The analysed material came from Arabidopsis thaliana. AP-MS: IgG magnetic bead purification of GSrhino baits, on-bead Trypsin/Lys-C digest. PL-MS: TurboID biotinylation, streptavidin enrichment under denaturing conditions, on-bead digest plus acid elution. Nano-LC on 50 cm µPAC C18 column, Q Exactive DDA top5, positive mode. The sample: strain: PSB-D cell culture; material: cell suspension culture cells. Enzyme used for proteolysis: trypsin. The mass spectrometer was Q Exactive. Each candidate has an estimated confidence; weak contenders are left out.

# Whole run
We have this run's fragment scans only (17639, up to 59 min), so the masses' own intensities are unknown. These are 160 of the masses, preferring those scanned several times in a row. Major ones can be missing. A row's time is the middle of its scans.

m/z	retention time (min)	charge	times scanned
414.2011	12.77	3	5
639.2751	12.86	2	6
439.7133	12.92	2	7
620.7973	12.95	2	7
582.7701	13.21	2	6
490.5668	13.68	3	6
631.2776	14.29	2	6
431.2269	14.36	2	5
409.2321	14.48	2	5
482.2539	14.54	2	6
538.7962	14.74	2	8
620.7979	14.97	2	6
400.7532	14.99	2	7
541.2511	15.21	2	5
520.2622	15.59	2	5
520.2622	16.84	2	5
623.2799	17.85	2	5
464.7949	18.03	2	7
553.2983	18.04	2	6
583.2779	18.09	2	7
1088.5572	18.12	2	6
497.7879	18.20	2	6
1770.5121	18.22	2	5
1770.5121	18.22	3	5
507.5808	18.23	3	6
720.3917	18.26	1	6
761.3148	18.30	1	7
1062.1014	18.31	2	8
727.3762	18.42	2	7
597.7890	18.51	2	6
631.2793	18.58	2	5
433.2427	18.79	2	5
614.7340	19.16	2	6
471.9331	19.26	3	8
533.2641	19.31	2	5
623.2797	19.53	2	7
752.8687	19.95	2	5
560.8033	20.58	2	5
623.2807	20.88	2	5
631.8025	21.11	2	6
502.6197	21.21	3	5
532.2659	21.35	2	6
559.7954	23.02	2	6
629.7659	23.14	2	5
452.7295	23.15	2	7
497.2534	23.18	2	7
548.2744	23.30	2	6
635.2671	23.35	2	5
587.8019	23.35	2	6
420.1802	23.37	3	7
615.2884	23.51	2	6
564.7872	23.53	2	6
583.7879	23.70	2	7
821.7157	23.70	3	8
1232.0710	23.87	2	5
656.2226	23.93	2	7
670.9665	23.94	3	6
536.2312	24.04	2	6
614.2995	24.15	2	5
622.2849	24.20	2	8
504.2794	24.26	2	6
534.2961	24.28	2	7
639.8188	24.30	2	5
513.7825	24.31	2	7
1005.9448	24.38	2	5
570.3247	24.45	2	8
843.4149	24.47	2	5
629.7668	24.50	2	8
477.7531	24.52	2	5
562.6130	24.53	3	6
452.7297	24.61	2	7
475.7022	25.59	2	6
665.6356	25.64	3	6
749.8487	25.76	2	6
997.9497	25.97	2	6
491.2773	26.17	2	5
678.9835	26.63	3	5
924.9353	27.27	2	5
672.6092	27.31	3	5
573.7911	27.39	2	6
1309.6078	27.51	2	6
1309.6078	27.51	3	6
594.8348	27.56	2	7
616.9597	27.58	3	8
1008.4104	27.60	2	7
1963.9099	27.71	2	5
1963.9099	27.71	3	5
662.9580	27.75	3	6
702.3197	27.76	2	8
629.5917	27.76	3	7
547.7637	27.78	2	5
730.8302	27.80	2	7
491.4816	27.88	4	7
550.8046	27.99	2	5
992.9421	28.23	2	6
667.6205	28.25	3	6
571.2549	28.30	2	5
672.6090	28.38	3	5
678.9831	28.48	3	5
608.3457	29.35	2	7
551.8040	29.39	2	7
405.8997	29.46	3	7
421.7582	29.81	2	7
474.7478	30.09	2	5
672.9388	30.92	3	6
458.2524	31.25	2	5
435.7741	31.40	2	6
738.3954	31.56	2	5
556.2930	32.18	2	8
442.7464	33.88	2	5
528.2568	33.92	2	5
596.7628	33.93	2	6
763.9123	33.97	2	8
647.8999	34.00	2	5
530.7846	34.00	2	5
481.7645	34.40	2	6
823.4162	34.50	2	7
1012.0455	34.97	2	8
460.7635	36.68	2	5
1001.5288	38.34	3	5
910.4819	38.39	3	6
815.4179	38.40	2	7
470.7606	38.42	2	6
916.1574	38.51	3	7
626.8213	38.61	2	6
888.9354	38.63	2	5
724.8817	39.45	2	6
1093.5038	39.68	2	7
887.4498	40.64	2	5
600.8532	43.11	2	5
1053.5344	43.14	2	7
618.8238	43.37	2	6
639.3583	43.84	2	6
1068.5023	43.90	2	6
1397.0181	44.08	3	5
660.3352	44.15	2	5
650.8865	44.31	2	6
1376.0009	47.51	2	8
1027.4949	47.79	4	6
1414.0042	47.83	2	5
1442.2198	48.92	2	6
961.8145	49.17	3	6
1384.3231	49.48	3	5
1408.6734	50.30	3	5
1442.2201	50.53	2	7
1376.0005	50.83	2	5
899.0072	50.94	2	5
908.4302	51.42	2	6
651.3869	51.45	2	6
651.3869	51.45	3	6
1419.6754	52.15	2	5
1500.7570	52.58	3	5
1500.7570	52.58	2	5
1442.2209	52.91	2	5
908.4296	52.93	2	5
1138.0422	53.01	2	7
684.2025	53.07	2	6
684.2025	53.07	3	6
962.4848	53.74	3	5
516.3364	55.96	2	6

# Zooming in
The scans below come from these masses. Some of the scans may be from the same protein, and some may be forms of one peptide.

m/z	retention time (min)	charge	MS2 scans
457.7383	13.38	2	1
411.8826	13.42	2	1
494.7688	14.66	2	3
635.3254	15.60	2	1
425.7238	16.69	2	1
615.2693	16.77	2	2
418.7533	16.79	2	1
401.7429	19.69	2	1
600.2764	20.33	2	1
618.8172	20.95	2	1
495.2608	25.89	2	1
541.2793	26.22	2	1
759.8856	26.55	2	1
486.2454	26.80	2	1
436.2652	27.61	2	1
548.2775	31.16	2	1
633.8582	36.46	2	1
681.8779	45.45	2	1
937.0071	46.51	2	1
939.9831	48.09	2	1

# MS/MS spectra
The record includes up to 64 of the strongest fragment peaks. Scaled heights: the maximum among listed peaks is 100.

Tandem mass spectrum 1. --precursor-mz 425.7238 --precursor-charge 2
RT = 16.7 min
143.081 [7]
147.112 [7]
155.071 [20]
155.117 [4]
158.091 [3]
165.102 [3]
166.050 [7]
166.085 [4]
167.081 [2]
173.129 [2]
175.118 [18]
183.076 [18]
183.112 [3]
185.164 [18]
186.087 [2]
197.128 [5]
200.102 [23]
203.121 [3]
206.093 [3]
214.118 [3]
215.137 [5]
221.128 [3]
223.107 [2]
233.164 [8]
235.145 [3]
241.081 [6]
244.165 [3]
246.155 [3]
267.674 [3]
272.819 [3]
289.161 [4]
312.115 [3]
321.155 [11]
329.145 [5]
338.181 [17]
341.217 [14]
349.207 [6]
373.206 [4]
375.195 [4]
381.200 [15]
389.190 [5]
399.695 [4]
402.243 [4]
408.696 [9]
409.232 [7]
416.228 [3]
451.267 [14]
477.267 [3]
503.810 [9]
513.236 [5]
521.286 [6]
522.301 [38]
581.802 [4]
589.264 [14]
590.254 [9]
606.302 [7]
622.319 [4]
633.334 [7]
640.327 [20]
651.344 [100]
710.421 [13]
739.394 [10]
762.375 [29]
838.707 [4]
Best hit: AQEAIYR
Certainty: 0.99
From: Polyadenylate-binding protein-interacting protein 7 (CID7, O64843)
Peak annotations: 158.091 y1-17, 175.118 y1, 183.076 b2-17, 200.102 b2, 312.115 b3-17, 321.155 y2-17, 329.145 b3, 338.181 y2, 381.200 y6-18(2+), 451.267 y3, 522.301 y4, 633.334 y5-18, 651.344 y5, 762.375 y6-17

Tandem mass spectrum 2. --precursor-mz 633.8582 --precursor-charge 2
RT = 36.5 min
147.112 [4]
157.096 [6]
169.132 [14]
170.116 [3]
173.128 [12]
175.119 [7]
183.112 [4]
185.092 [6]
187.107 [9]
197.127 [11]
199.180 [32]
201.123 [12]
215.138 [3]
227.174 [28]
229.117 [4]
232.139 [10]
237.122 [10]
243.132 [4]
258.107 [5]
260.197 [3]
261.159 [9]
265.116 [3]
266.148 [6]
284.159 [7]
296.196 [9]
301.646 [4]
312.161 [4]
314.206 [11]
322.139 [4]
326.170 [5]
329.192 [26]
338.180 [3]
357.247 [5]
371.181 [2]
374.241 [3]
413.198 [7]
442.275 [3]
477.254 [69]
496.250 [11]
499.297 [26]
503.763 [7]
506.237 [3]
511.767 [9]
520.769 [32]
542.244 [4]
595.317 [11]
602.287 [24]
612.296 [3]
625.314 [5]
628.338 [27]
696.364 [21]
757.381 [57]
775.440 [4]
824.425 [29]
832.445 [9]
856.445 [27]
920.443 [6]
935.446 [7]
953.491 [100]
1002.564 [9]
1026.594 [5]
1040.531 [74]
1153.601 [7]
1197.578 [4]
Best hit: LLSPVEEGLPGR
Certainty: 0.99
From: thiohydroximate-O-sulfate sulfate/sulfur-lyase (nitrile-forming) (C24_LOCUS24884, A0A5S9YC47)
Peak annotations: 157.096 internal SP-28, 169.132 internal PV-28, 175.119 y1, 185.092 internal SP, 197.127 internal PV, 199.180 a2, 227.174 b2, 229.117 internal VE, 232.139 y2, 266.148 internal SPV-18, 284.159 internal SPV, 296.196 b3-18, 312.161 y3-17, 314.206 b3, 326.170 internal PVE, 329.192 y3, 413.198 internal SPVE, 442.275 y4, 477.254 y9(2+), 499.297 y5, 511.767 y10-18(2+), 520.769 y10(2+), 625.314 internal PVEEGL, 628.338 y6, 757.381 y7, 856.445 y8, 1040.531 y10
Likely interfering peptide: LSIEQTVSAYR, charge 2, m/z 633.84; its peaks: 201.123 b2, 338.180 y2, 496.250 y4, 595.317 y5, 696.364 y6, 824.425 y7

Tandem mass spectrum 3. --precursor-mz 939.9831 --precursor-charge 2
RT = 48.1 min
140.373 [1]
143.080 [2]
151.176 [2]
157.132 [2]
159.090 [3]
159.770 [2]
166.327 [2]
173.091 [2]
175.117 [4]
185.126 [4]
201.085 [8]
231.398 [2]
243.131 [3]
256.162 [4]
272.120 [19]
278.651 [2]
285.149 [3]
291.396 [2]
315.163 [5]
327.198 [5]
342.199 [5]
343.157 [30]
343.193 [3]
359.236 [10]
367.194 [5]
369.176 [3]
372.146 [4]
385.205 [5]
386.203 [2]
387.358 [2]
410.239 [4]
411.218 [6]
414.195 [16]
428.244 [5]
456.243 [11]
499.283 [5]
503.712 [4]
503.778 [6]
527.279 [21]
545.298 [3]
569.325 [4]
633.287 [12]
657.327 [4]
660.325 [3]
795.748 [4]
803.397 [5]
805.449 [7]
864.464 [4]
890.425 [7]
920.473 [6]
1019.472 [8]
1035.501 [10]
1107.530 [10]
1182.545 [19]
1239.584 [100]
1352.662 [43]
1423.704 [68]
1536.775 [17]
Best hit: AEAAIAIGFDDFIADALR
Certainty: 0.99
From: Guanosine deaminase (GSDA, Q94BU8)
Peak annotations: 143.080 internal AA, 157.132 internal AI-28, 173.091 a2, 175.117 y1, 185.126 internal AI, 201.085 b2, 256.162 internal AAI, 272.120 b3, 315.163 a4, 327.198 internal AAIA, 343.157 b4, 359.236 y3, 385.205 internal EAAI, 428.244 a5, 456.243 b5, 499.283 a6, 527.279 b6, 545.298 y5, 805.449 y7, 920.473 y8, 1035.501 y9, 1239.584 y11, 1352.662 y12, 1423.704 y13, 1536.775 y14

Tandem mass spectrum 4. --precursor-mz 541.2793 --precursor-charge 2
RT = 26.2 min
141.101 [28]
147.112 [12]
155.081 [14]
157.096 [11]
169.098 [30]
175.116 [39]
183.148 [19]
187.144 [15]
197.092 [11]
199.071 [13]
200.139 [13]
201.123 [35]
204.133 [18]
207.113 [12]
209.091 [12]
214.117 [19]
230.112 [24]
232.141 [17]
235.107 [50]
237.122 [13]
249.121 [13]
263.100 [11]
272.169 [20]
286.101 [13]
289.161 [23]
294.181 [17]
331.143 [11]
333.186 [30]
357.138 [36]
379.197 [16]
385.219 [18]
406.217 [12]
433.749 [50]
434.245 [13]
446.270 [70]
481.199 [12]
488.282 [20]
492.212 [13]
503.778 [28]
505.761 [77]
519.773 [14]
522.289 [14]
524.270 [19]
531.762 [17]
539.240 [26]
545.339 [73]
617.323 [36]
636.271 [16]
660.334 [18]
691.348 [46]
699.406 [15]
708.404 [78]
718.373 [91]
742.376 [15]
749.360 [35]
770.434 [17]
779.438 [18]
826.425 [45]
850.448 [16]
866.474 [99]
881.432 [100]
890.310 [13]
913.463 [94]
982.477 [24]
Best hit: VTYTEAIER
Certainty: 0.99
From: Asparagine--tRNA ligase, cytoplasmic 3 (SYNC3, Q9SSK1)
Peak annotations: 175.116 y1, 201.123 b2, 488.282 y4, 617.323 y5, 718.373 y6, 881.432 y7, 982.477 y8

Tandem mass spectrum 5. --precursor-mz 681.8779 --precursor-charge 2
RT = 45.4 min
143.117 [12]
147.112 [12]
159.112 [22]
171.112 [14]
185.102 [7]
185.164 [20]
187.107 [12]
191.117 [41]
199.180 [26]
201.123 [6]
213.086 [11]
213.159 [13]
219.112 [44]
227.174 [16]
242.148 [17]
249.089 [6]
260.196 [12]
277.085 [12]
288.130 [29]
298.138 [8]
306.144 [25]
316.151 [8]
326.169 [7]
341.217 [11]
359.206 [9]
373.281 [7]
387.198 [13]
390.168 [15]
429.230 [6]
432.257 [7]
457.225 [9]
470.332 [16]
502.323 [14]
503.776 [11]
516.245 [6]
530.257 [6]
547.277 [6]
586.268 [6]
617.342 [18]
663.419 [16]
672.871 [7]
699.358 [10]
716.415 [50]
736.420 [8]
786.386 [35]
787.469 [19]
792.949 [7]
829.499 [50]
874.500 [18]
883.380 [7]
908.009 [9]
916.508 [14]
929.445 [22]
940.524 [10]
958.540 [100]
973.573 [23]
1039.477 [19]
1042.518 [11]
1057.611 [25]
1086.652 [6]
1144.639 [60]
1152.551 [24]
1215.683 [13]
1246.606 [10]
Best hit: FASVEIVDEIIK
Certainty: 0.99
From: Serine--tRNA ligase, cytoplasmic (At5g27470, Q39230)
Peak annotations: 147.112 y1, 159.112 internal SV-28, 185.164 internal IV-28, 187.107 internal SV, 191.117 a2, 199.180 internal II-28, 213.159 internal IV, 219.112 b2, 227.174 internal II, 260.196 y2, 288.130 b3-18, 298.138 internal SVE-18, 306.144 b3, 316.151 internal SVE, 373.281 y3, 387.198 b4-18, 429.230 internal SVEI, 457.225 internal EIVD, 502.323 y4, 516.245 b5-18, 617.342 y5, 672.871 parent-18(2+), 716.415 y6, 829.499 y7, 940.524 y8-18, 958.540 y8, 1057.611 y9, 1144.639 y10, 1215.683 y11

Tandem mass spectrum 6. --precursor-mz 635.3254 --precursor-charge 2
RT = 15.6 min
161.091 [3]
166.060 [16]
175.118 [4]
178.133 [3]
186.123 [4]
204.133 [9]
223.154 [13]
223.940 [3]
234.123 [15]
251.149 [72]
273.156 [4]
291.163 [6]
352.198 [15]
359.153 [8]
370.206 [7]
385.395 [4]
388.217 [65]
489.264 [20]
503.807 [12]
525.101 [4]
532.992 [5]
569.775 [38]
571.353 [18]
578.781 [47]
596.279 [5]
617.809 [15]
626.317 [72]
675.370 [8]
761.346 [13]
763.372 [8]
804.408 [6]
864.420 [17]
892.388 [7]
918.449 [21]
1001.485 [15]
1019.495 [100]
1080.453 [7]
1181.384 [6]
Best hit: LHTNESVTPSGK
Certainty: 0.99
From: Btz domain-containing protein (C24_LOCUS1577, A0A5S9UHV7)
Peak annotations: 186.123 y2-18, 204.133 y2, 223.154 a2, 251.149 b2, 273.156 y3-18, 291.163 y3, 352.198 b3, 370.206 y4-18, 388.217 y4, 489.264 y5, 569.775 y11-18(2+), 578.781 y11(2+), 626.317 parent-18(2+), 675.370 y7, 763.372 b7-18, 804.408 y8, 864.420 b8-18, 918.449 y9, 1001.485 y10-18, 1019.495 y10

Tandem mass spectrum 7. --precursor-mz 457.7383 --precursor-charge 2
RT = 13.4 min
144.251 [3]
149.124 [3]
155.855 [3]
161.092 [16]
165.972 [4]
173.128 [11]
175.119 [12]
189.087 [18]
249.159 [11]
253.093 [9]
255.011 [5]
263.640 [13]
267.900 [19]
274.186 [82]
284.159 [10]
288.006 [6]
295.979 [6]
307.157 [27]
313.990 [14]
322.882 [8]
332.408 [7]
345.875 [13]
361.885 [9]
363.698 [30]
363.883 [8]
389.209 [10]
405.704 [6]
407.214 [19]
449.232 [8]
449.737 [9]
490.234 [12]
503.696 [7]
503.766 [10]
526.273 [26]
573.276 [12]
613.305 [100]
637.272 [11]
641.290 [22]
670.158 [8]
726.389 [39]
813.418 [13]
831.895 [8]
Best hit: TSISHDVR
Certainty: 0.99
From: Nitrate reductase [NADH] 2 (NIA2, P11035) (or a close relative)
Peak annotations: 161.092 a2, 175.119 y1, 189.087 b2, 253.093 internal HD, 263.640 y4(2+), 274.186 y2, 284.159 b3-18, 307.157 y5(2+), 363.698 y6(2+), 407.214 y7(2+), 526.273 y4, 613.305 y5, 641.290 b6, 726.389 y6, 813.418 y7

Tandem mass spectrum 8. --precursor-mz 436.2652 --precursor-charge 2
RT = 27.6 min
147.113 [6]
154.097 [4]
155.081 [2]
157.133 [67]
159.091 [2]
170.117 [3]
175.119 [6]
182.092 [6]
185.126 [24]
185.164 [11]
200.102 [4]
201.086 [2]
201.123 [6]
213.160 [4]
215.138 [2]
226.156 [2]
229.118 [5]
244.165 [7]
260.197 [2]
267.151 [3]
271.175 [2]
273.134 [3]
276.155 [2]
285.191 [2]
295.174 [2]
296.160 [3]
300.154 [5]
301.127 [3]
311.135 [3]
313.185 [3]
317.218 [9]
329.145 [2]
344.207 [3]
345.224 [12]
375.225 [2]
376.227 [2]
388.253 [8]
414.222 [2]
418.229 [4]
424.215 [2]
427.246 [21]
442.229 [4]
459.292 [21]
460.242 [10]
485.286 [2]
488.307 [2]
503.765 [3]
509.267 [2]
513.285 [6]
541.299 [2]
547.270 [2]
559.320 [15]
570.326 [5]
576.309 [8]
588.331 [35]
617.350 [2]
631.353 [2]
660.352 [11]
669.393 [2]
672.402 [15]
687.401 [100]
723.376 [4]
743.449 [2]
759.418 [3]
Best hit: LAIDQALK
Certainty: 0.90
From: hypothetical protein (AT9943_LOCUS8958, A0A7G2ECI9)
Peak annotations: 147.113 y1, 157.133 a2, 185.126 b2, 200.102 internal QA, 201.123 internal ID-28, 229.118 internal ID, 260.197 y2, 300.154 internal AID, 313.185 internal QAL, 344.207 y6(2+), 459.292 y4, 541.299 b5, 669.393 y6-18, 687.401 y6

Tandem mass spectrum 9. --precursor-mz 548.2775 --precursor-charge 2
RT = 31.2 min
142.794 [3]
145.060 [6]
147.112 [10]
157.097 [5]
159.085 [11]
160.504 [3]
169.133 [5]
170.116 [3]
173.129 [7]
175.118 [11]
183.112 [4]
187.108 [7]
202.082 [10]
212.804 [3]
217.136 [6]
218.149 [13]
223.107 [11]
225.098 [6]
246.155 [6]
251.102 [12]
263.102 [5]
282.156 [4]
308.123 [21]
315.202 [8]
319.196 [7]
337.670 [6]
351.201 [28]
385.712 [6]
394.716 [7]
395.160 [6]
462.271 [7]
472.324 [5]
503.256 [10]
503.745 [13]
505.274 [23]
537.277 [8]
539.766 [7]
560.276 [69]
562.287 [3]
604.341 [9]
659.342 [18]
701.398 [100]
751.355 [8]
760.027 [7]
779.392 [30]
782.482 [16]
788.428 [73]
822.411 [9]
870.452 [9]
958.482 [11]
Best hit: SGYSPVWTAK
Certainty: 0.99
From: Btz domain-containing protein (C24_LOCUS1577, A0A5S9UHV7)
Peak annotations: 145.060 b2, 147.112 y1, 218.149 y2, 223.107 internal YS-28, 251.102 internal YS, 308.123 b3, 319.196 y3, 351.201 y6(2+), 385.712 y7-18(2+), 394.716 y7(2+), 505.274 y4, 539.766 parent-17(2+), 604.341 y5, 701.398 y6, 788.428 y7

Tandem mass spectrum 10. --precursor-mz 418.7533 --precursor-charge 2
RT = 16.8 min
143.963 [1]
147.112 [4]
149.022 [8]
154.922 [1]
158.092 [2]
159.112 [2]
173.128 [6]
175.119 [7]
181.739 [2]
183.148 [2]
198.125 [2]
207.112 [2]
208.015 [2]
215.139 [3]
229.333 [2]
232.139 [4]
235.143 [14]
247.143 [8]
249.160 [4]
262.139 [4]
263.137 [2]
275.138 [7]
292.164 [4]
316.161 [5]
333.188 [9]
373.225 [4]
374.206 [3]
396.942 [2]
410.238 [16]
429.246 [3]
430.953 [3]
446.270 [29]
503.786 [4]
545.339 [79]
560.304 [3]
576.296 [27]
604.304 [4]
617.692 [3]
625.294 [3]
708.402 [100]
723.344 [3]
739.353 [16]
Best hit: no reliable match

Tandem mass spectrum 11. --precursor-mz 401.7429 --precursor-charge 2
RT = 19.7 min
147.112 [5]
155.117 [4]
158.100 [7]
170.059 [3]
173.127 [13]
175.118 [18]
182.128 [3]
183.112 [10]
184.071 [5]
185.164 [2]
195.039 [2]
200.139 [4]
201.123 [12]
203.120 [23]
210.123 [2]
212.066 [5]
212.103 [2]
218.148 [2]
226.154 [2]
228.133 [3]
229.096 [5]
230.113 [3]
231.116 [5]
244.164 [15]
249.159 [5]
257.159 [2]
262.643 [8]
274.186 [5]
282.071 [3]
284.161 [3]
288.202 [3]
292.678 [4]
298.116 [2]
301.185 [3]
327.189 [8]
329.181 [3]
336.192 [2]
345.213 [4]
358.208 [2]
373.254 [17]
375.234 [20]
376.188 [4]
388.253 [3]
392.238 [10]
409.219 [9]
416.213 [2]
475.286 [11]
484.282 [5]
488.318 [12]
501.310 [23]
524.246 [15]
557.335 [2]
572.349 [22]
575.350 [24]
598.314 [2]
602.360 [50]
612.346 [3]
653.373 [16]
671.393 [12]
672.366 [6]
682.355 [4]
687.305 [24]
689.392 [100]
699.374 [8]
Best hit: ISTQVVR
Certainty: 0.50
Lower-ranked matches: LSTQVVR 0.50
Mass alone cannot separate the I and L versions.
From: ATP synthase subunit gamma, mitochondrial (ATPC, Q96250) (or a close relative)
Peak annotations (first sequence): 173.127 a2, 175.118 y1, 183.112 b2-18, 200.139 internal QV-28, 201.123 b2, 212.103 internal TQ-18, 228.133 internal QV, 230.113 internal TQ, 257.159 y2-17, 274.186 y2, 284.161 b3-18, 292.678 y5-18(2+), 329.181 internal TQV, 336.192 y6-18(2+), 373.254 y3, 416.213 internal STQV, 484.282 y4-17, 501.310 y4, 602.360 y5, 672.366 y6-17, 689.392 y6

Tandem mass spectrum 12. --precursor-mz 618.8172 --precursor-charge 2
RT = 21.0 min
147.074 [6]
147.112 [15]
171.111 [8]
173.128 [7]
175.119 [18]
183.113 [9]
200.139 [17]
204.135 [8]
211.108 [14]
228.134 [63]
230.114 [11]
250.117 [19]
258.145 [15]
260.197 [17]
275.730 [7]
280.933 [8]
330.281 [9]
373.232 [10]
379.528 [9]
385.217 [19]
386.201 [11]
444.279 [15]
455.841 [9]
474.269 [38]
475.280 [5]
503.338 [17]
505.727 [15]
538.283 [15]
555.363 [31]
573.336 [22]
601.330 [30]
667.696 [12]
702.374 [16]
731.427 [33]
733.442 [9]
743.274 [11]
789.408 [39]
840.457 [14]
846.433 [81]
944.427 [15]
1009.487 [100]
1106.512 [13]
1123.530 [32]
Best hit: INYGSEVAQQK
Certainty: 0.99
From: Formin-like protein 7 (FH7, Q9XIE0)
Peak annotations: 147.112 y1, 171.111 internal VA, 200.139 a2, 211.108 b2-17, 228.134 b2, 258.145 y2-17, 385.217 y3-18, 386.201 y3-17, 474.269 y4, 573.336 y5, 702.374 y6, 789.408 y7, 846.433 y8, 1009.487 y9, 1106.512 y10-17, 1123.530 y10

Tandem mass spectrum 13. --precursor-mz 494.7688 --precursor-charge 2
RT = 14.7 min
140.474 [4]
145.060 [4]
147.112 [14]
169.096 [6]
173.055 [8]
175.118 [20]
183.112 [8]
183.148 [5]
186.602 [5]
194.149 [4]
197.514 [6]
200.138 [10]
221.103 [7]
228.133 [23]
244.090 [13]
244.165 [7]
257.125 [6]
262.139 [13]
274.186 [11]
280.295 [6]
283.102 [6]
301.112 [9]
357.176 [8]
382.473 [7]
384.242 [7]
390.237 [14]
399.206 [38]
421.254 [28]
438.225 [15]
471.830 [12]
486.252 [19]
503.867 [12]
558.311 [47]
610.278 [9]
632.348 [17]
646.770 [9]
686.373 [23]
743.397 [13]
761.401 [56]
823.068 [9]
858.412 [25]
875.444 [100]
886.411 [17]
Best hit: INEELKDK
Certainty: 0.99
From: WPP domain-interacting tail-anchored protein 1 (WIT1, Q8L7E5)
Peak annotations: 147.112 y1, 200.138 a2, 228.133 b2, 244.090 internal NE, 262.139 y2, 357.176 b3, 390.237 y3, 438.225 y7(2+), 486.252 parent-17(2+), 743.397 y6-18, 761.401 y6, 858.412 y7-17, 875.444 y7
Likely interfering peptide: GDQQHFVR, charge 2, m/z 493.74; its peaks: 173.055 b2, 175.118 y1, 274.186 y2, 301.112 b3, 421.254 y3, 558.311 y4, 686.373 y5

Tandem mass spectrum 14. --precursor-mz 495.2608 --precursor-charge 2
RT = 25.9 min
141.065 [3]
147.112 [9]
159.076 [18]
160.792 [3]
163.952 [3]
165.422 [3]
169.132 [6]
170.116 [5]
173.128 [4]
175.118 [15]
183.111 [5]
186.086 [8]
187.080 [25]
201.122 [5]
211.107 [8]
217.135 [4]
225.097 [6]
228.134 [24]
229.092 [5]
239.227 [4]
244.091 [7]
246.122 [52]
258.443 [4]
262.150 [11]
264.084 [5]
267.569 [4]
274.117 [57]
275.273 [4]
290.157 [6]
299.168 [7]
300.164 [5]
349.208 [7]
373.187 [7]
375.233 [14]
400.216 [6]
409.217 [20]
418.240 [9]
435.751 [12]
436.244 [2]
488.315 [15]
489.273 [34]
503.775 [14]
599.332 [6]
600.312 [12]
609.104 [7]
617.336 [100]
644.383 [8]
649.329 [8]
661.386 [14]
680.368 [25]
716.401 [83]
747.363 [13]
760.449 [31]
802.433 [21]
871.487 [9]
Best hit: SWVQAAATR
Certainty: 0.98
From: Probable sucrose-phosphate synthase 2 (SPS2, Q9FY54)
Peak annotations: 175.118 y1, 228.134 internal VQ, 246.122 a2, 274.117 b2, 299.168 internal VQA, 300.164 y6-18(2+), 373.187 b3, 418.240 y4, 489.273 y5, 599.332 y6-18, 600.312 y6-17, 617.336 y6, 716.401 y7

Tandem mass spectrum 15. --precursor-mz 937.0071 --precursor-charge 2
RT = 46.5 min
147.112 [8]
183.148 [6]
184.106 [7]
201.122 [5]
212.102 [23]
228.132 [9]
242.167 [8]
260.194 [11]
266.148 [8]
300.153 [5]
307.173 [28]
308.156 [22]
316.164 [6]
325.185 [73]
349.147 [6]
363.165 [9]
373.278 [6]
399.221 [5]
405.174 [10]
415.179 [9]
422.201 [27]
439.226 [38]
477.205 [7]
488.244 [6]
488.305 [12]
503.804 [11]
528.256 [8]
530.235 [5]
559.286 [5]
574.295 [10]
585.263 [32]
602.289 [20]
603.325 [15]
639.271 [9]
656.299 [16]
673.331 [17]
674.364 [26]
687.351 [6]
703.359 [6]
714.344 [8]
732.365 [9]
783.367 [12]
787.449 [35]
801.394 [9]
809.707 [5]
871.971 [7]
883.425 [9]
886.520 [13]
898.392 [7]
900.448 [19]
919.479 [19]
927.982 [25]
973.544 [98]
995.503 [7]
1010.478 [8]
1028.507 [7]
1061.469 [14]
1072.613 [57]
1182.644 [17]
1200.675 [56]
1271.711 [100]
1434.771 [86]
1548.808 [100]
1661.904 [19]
Best hit: NPLNYAQVSVLADDILK
Certainty: 0.99
From: ATP synthase subunit gamma, mitochondrial (ATPC, Q96250)
Peak annotations: 147.112 y1, 184.106 a2, 212.102 b2, 228.132 internal LN, 260.194 y2, 300.153 internal LAD, 307.173 b3-18, 308.156 b3-17, 325.185 b3, 349.147 internal NYA, 363.165 internal YAQ, 373.278 y3, 399.221 internal VLAD, 415.179 internal LADD, 422.201 b4-17, 439.226 b4, 477.205 internal NYAQ, 488.244 internal PLNY, 488.305 y4, 559.286 internal PLNYA, 574.295 a5, 585.263 b5-17, 602.289 b5, 603.325 y5, 656.299 b6-17, 673.331 b6, 674.364 y6, 783.367 b7-18, 787.449 y7, 883.425 b8-17, 886.520 y8, 900.448 b8, 927.982 parent-18(2+), 973.544 y9, 1072.613 y10, 1200.675 y11, 1271.711 y12, 1434.771 y13, 1548.808 y14, 1661.904 y15

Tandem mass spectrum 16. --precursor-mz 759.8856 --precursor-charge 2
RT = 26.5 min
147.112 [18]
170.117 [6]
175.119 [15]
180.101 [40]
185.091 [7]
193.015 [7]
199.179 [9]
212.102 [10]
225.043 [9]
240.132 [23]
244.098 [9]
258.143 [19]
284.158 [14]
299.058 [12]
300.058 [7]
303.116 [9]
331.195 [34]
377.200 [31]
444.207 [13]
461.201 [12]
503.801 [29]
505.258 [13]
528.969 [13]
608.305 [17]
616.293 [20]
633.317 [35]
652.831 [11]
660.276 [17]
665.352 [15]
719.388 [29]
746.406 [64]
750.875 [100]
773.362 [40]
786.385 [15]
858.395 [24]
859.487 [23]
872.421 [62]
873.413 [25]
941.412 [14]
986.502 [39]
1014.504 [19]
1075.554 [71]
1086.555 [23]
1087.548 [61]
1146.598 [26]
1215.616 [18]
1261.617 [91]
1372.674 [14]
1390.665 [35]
Best hit: KEDASEIIQQTEK
Certainty: 0.99
From: Serine--tRNA ligase, cytoplasmic (At5g27470, Q39230)
Peak annotations: 147.112 y1, 240.132 b2-18, 258.143 b2, 377.200 y3, 444.207 b4, 505.258 y4, 616.293 y5-17, 633.317 y5, 660.276 b6, 746.406 y6, 750.875 parent-18(2+), 773.362 b7, 859.487 y7, 1014.504 b9, 1075.554 y9, 1146.598 y10, 1261.617 y11, 1390.665 y12

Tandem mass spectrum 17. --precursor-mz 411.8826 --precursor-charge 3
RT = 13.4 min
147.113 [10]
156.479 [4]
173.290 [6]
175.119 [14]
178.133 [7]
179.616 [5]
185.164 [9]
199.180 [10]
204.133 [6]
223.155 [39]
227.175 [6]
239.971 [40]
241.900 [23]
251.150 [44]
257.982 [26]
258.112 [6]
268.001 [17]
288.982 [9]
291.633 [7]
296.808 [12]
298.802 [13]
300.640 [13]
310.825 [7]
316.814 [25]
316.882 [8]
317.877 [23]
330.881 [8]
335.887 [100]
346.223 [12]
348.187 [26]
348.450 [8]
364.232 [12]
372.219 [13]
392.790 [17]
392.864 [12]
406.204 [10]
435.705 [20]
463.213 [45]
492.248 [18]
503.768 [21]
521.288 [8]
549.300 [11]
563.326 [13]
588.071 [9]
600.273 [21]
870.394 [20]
Best hit: HLIMAVDYSGK
Certainty: 0.75
From: Dehydrodolichyl diphosphate synthase 1 (DPS, O80458), if the peptide is right
Peak annotations: 147.113 y1, 204.133 y2, 223.155 a2, 251.150 b2, 346.223 b3-18, 364.232 b3, 406.204 parent-17(3+), 435.705 y8(2+), 492.248 y9(2+), 870.394 y8

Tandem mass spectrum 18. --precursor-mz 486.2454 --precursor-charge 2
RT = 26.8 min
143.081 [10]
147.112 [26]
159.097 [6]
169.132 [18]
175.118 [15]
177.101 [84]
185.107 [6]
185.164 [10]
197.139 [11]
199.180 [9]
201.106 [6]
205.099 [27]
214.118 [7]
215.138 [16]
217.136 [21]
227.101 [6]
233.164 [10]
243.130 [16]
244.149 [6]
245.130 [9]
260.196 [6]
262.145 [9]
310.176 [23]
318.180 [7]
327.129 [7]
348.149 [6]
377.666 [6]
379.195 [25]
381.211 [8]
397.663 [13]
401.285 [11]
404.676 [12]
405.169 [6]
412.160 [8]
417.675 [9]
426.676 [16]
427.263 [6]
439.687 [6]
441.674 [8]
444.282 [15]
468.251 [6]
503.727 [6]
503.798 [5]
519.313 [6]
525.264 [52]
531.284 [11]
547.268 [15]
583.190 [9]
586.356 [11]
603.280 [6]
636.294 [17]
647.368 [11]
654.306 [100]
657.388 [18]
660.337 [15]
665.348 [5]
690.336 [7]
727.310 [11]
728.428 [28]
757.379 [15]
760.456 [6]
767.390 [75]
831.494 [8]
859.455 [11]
Best hit: GFIEGSAYK
Certainty: 0.99
From: Temperature-induced lipocalin-1 (TIL, Q9FGT8)
Peak annotations: 147.112 y1, 177.101 a2, 205.099 b2, 310.176 y2, 318.180 b3, 381.211 y3, 525.264 y5, 636.294 y6-18, 654.306 y6, 767.390 y7

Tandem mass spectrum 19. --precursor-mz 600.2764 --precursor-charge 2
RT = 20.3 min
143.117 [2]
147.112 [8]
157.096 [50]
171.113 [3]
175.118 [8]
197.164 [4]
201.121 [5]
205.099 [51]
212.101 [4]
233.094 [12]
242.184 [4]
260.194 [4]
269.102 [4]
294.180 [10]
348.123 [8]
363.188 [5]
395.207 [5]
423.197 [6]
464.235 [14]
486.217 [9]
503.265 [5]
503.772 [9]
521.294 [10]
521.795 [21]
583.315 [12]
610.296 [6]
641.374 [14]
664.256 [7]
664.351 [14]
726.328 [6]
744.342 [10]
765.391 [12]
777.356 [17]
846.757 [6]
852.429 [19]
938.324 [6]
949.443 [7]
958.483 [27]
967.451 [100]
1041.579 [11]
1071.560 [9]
Best hit: TMDSTSLTSEK
Certainty: 0.99
From: Proteasome subunit alpha type-4-A (PAC1, O81148)
Peak annotations: 147.112 y1, 201.121 internal SL, 205.099 a2, 233.094 b2, 348.123 b3, 363.188 y3, 464.235 y4, 664.351 y6, 765.391 y7, 852.429 y8, 949.443 y9-18, 967.451 y9

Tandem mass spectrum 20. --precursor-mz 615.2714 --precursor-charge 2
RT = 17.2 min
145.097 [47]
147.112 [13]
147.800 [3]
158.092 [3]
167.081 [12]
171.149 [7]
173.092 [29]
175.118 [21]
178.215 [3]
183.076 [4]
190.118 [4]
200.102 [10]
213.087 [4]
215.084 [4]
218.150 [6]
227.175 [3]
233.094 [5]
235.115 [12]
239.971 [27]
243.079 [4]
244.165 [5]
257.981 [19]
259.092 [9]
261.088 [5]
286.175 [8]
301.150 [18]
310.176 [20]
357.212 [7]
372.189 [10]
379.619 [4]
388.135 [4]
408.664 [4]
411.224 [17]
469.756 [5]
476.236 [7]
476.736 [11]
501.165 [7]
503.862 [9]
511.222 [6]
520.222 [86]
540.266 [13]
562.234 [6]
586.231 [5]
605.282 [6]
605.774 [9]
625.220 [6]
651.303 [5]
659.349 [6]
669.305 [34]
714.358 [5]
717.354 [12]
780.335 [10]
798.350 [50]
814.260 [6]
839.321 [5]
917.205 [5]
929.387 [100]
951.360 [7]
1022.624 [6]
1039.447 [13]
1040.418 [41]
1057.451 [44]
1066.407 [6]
Best hit: TAQMEEETYK
Certainty: 0.99
From: Temperature-induced lipocalin-1 (TIL, Q9FGT8)
Peak annotations: 145.097 a2, 147.112 y1, 173.092 b2, 200.102 internal AQ, 233.094 internal ME-28, 243.079 internal ME-18, 259.092 internal EE, 261.088 internal ME, 301.150 b3, 310.176 y2, 388.135 internal EEE, 411.224 y3, 520.222 y8-18(2+), 540.266 y4, 651.303 y5-18, 669.305 y5, 780.335 y6-18, 798.350 y6, 929.387 y7, 1039.447 y8-18, 1040.418 y8-17, 1057.451 y8, 1066.407 b9-17

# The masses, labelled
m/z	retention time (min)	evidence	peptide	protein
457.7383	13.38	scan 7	TSISHDVR	NIA2 (or a close relative)
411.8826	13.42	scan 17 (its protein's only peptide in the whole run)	HLIMAVDYSGK (uncertain)	DPS, if the peptide is right (rests on one peptide)
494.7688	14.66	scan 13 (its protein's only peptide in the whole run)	INEELKDK	WIT1 (rests on one peptide)
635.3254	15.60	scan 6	LHTNESVTPSGK	Btz domain-containing protein (A0A5S9UHV7)
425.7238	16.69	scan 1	AQEAIYR	CID7
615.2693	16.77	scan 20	TAQMEEETYK	TIL
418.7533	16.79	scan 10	no label	-
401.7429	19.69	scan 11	ISTQVVR (I or L uncertain)	ATPC (or a close relative)
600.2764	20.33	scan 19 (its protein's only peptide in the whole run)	TMDSTSLTSEK	PAC1 (rests on one peptide)
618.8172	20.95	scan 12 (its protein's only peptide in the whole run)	INYGSEVAQQK	FH7 (rests on one peptide)
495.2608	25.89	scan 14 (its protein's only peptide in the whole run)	SWVQAAATR	SPS2 (rests on one peptide)
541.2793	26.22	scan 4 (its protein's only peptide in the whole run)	VTYTEAIER	SYNC3 (rests on one peptide)
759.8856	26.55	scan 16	KEDASEIIQQTEK	At5g27470
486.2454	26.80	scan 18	GFIEGSAYK	TIL
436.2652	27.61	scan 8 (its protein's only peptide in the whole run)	LAIDQALK	hypothetical protein (A0A7G2ECI9) (rests on one peptide)
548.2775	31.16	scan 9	SGYSPVWTAK	Btz domain-containing protein (A0A5S9UHV7)
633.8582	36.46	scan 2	LLSPVEEGLPGR	thiohydroximate-O-sulfate sulfate/sulfur-lyase (nitrile-forming) (A0A5S9YC47)
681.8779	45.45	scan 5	FASVEIVDEIIK	At5g27470
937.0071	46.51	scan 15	NPLNYAQVSVLADDILK	ATPC
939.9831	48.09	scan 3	AEAAIAIGFDDFIADALR	GSDA

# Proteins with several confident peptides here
- Scans 5 and 16: 2 peptides of Serine--tRNA ligase, cytoplasmic (At5g27470, Q39230). These scans cover residues 26-37 and 70-82 of its 451 residues.
- Scans 6 and 9: 2 peptides of Btz domain-containing protein (C24_LOCUS1577, A0A5S9UHV7). These scans cover residues 307-318 and 325-334 of its 619 residues.
- Scans 11 and 15: 2 peptides of ATP synthase subunit gamma, mitochondrial (ATPC, Q96250). These scans cover residues 43-49 and 173-189 of its 325 residues. 1 of the peptides could also come from a close relative.
- Scans 18 and 20: 2 peptides of Temperature-induced lipocalin-1 (TIL, Q9FGT8). These scans cover residues 65-73 and 130-139 of its 186 residues.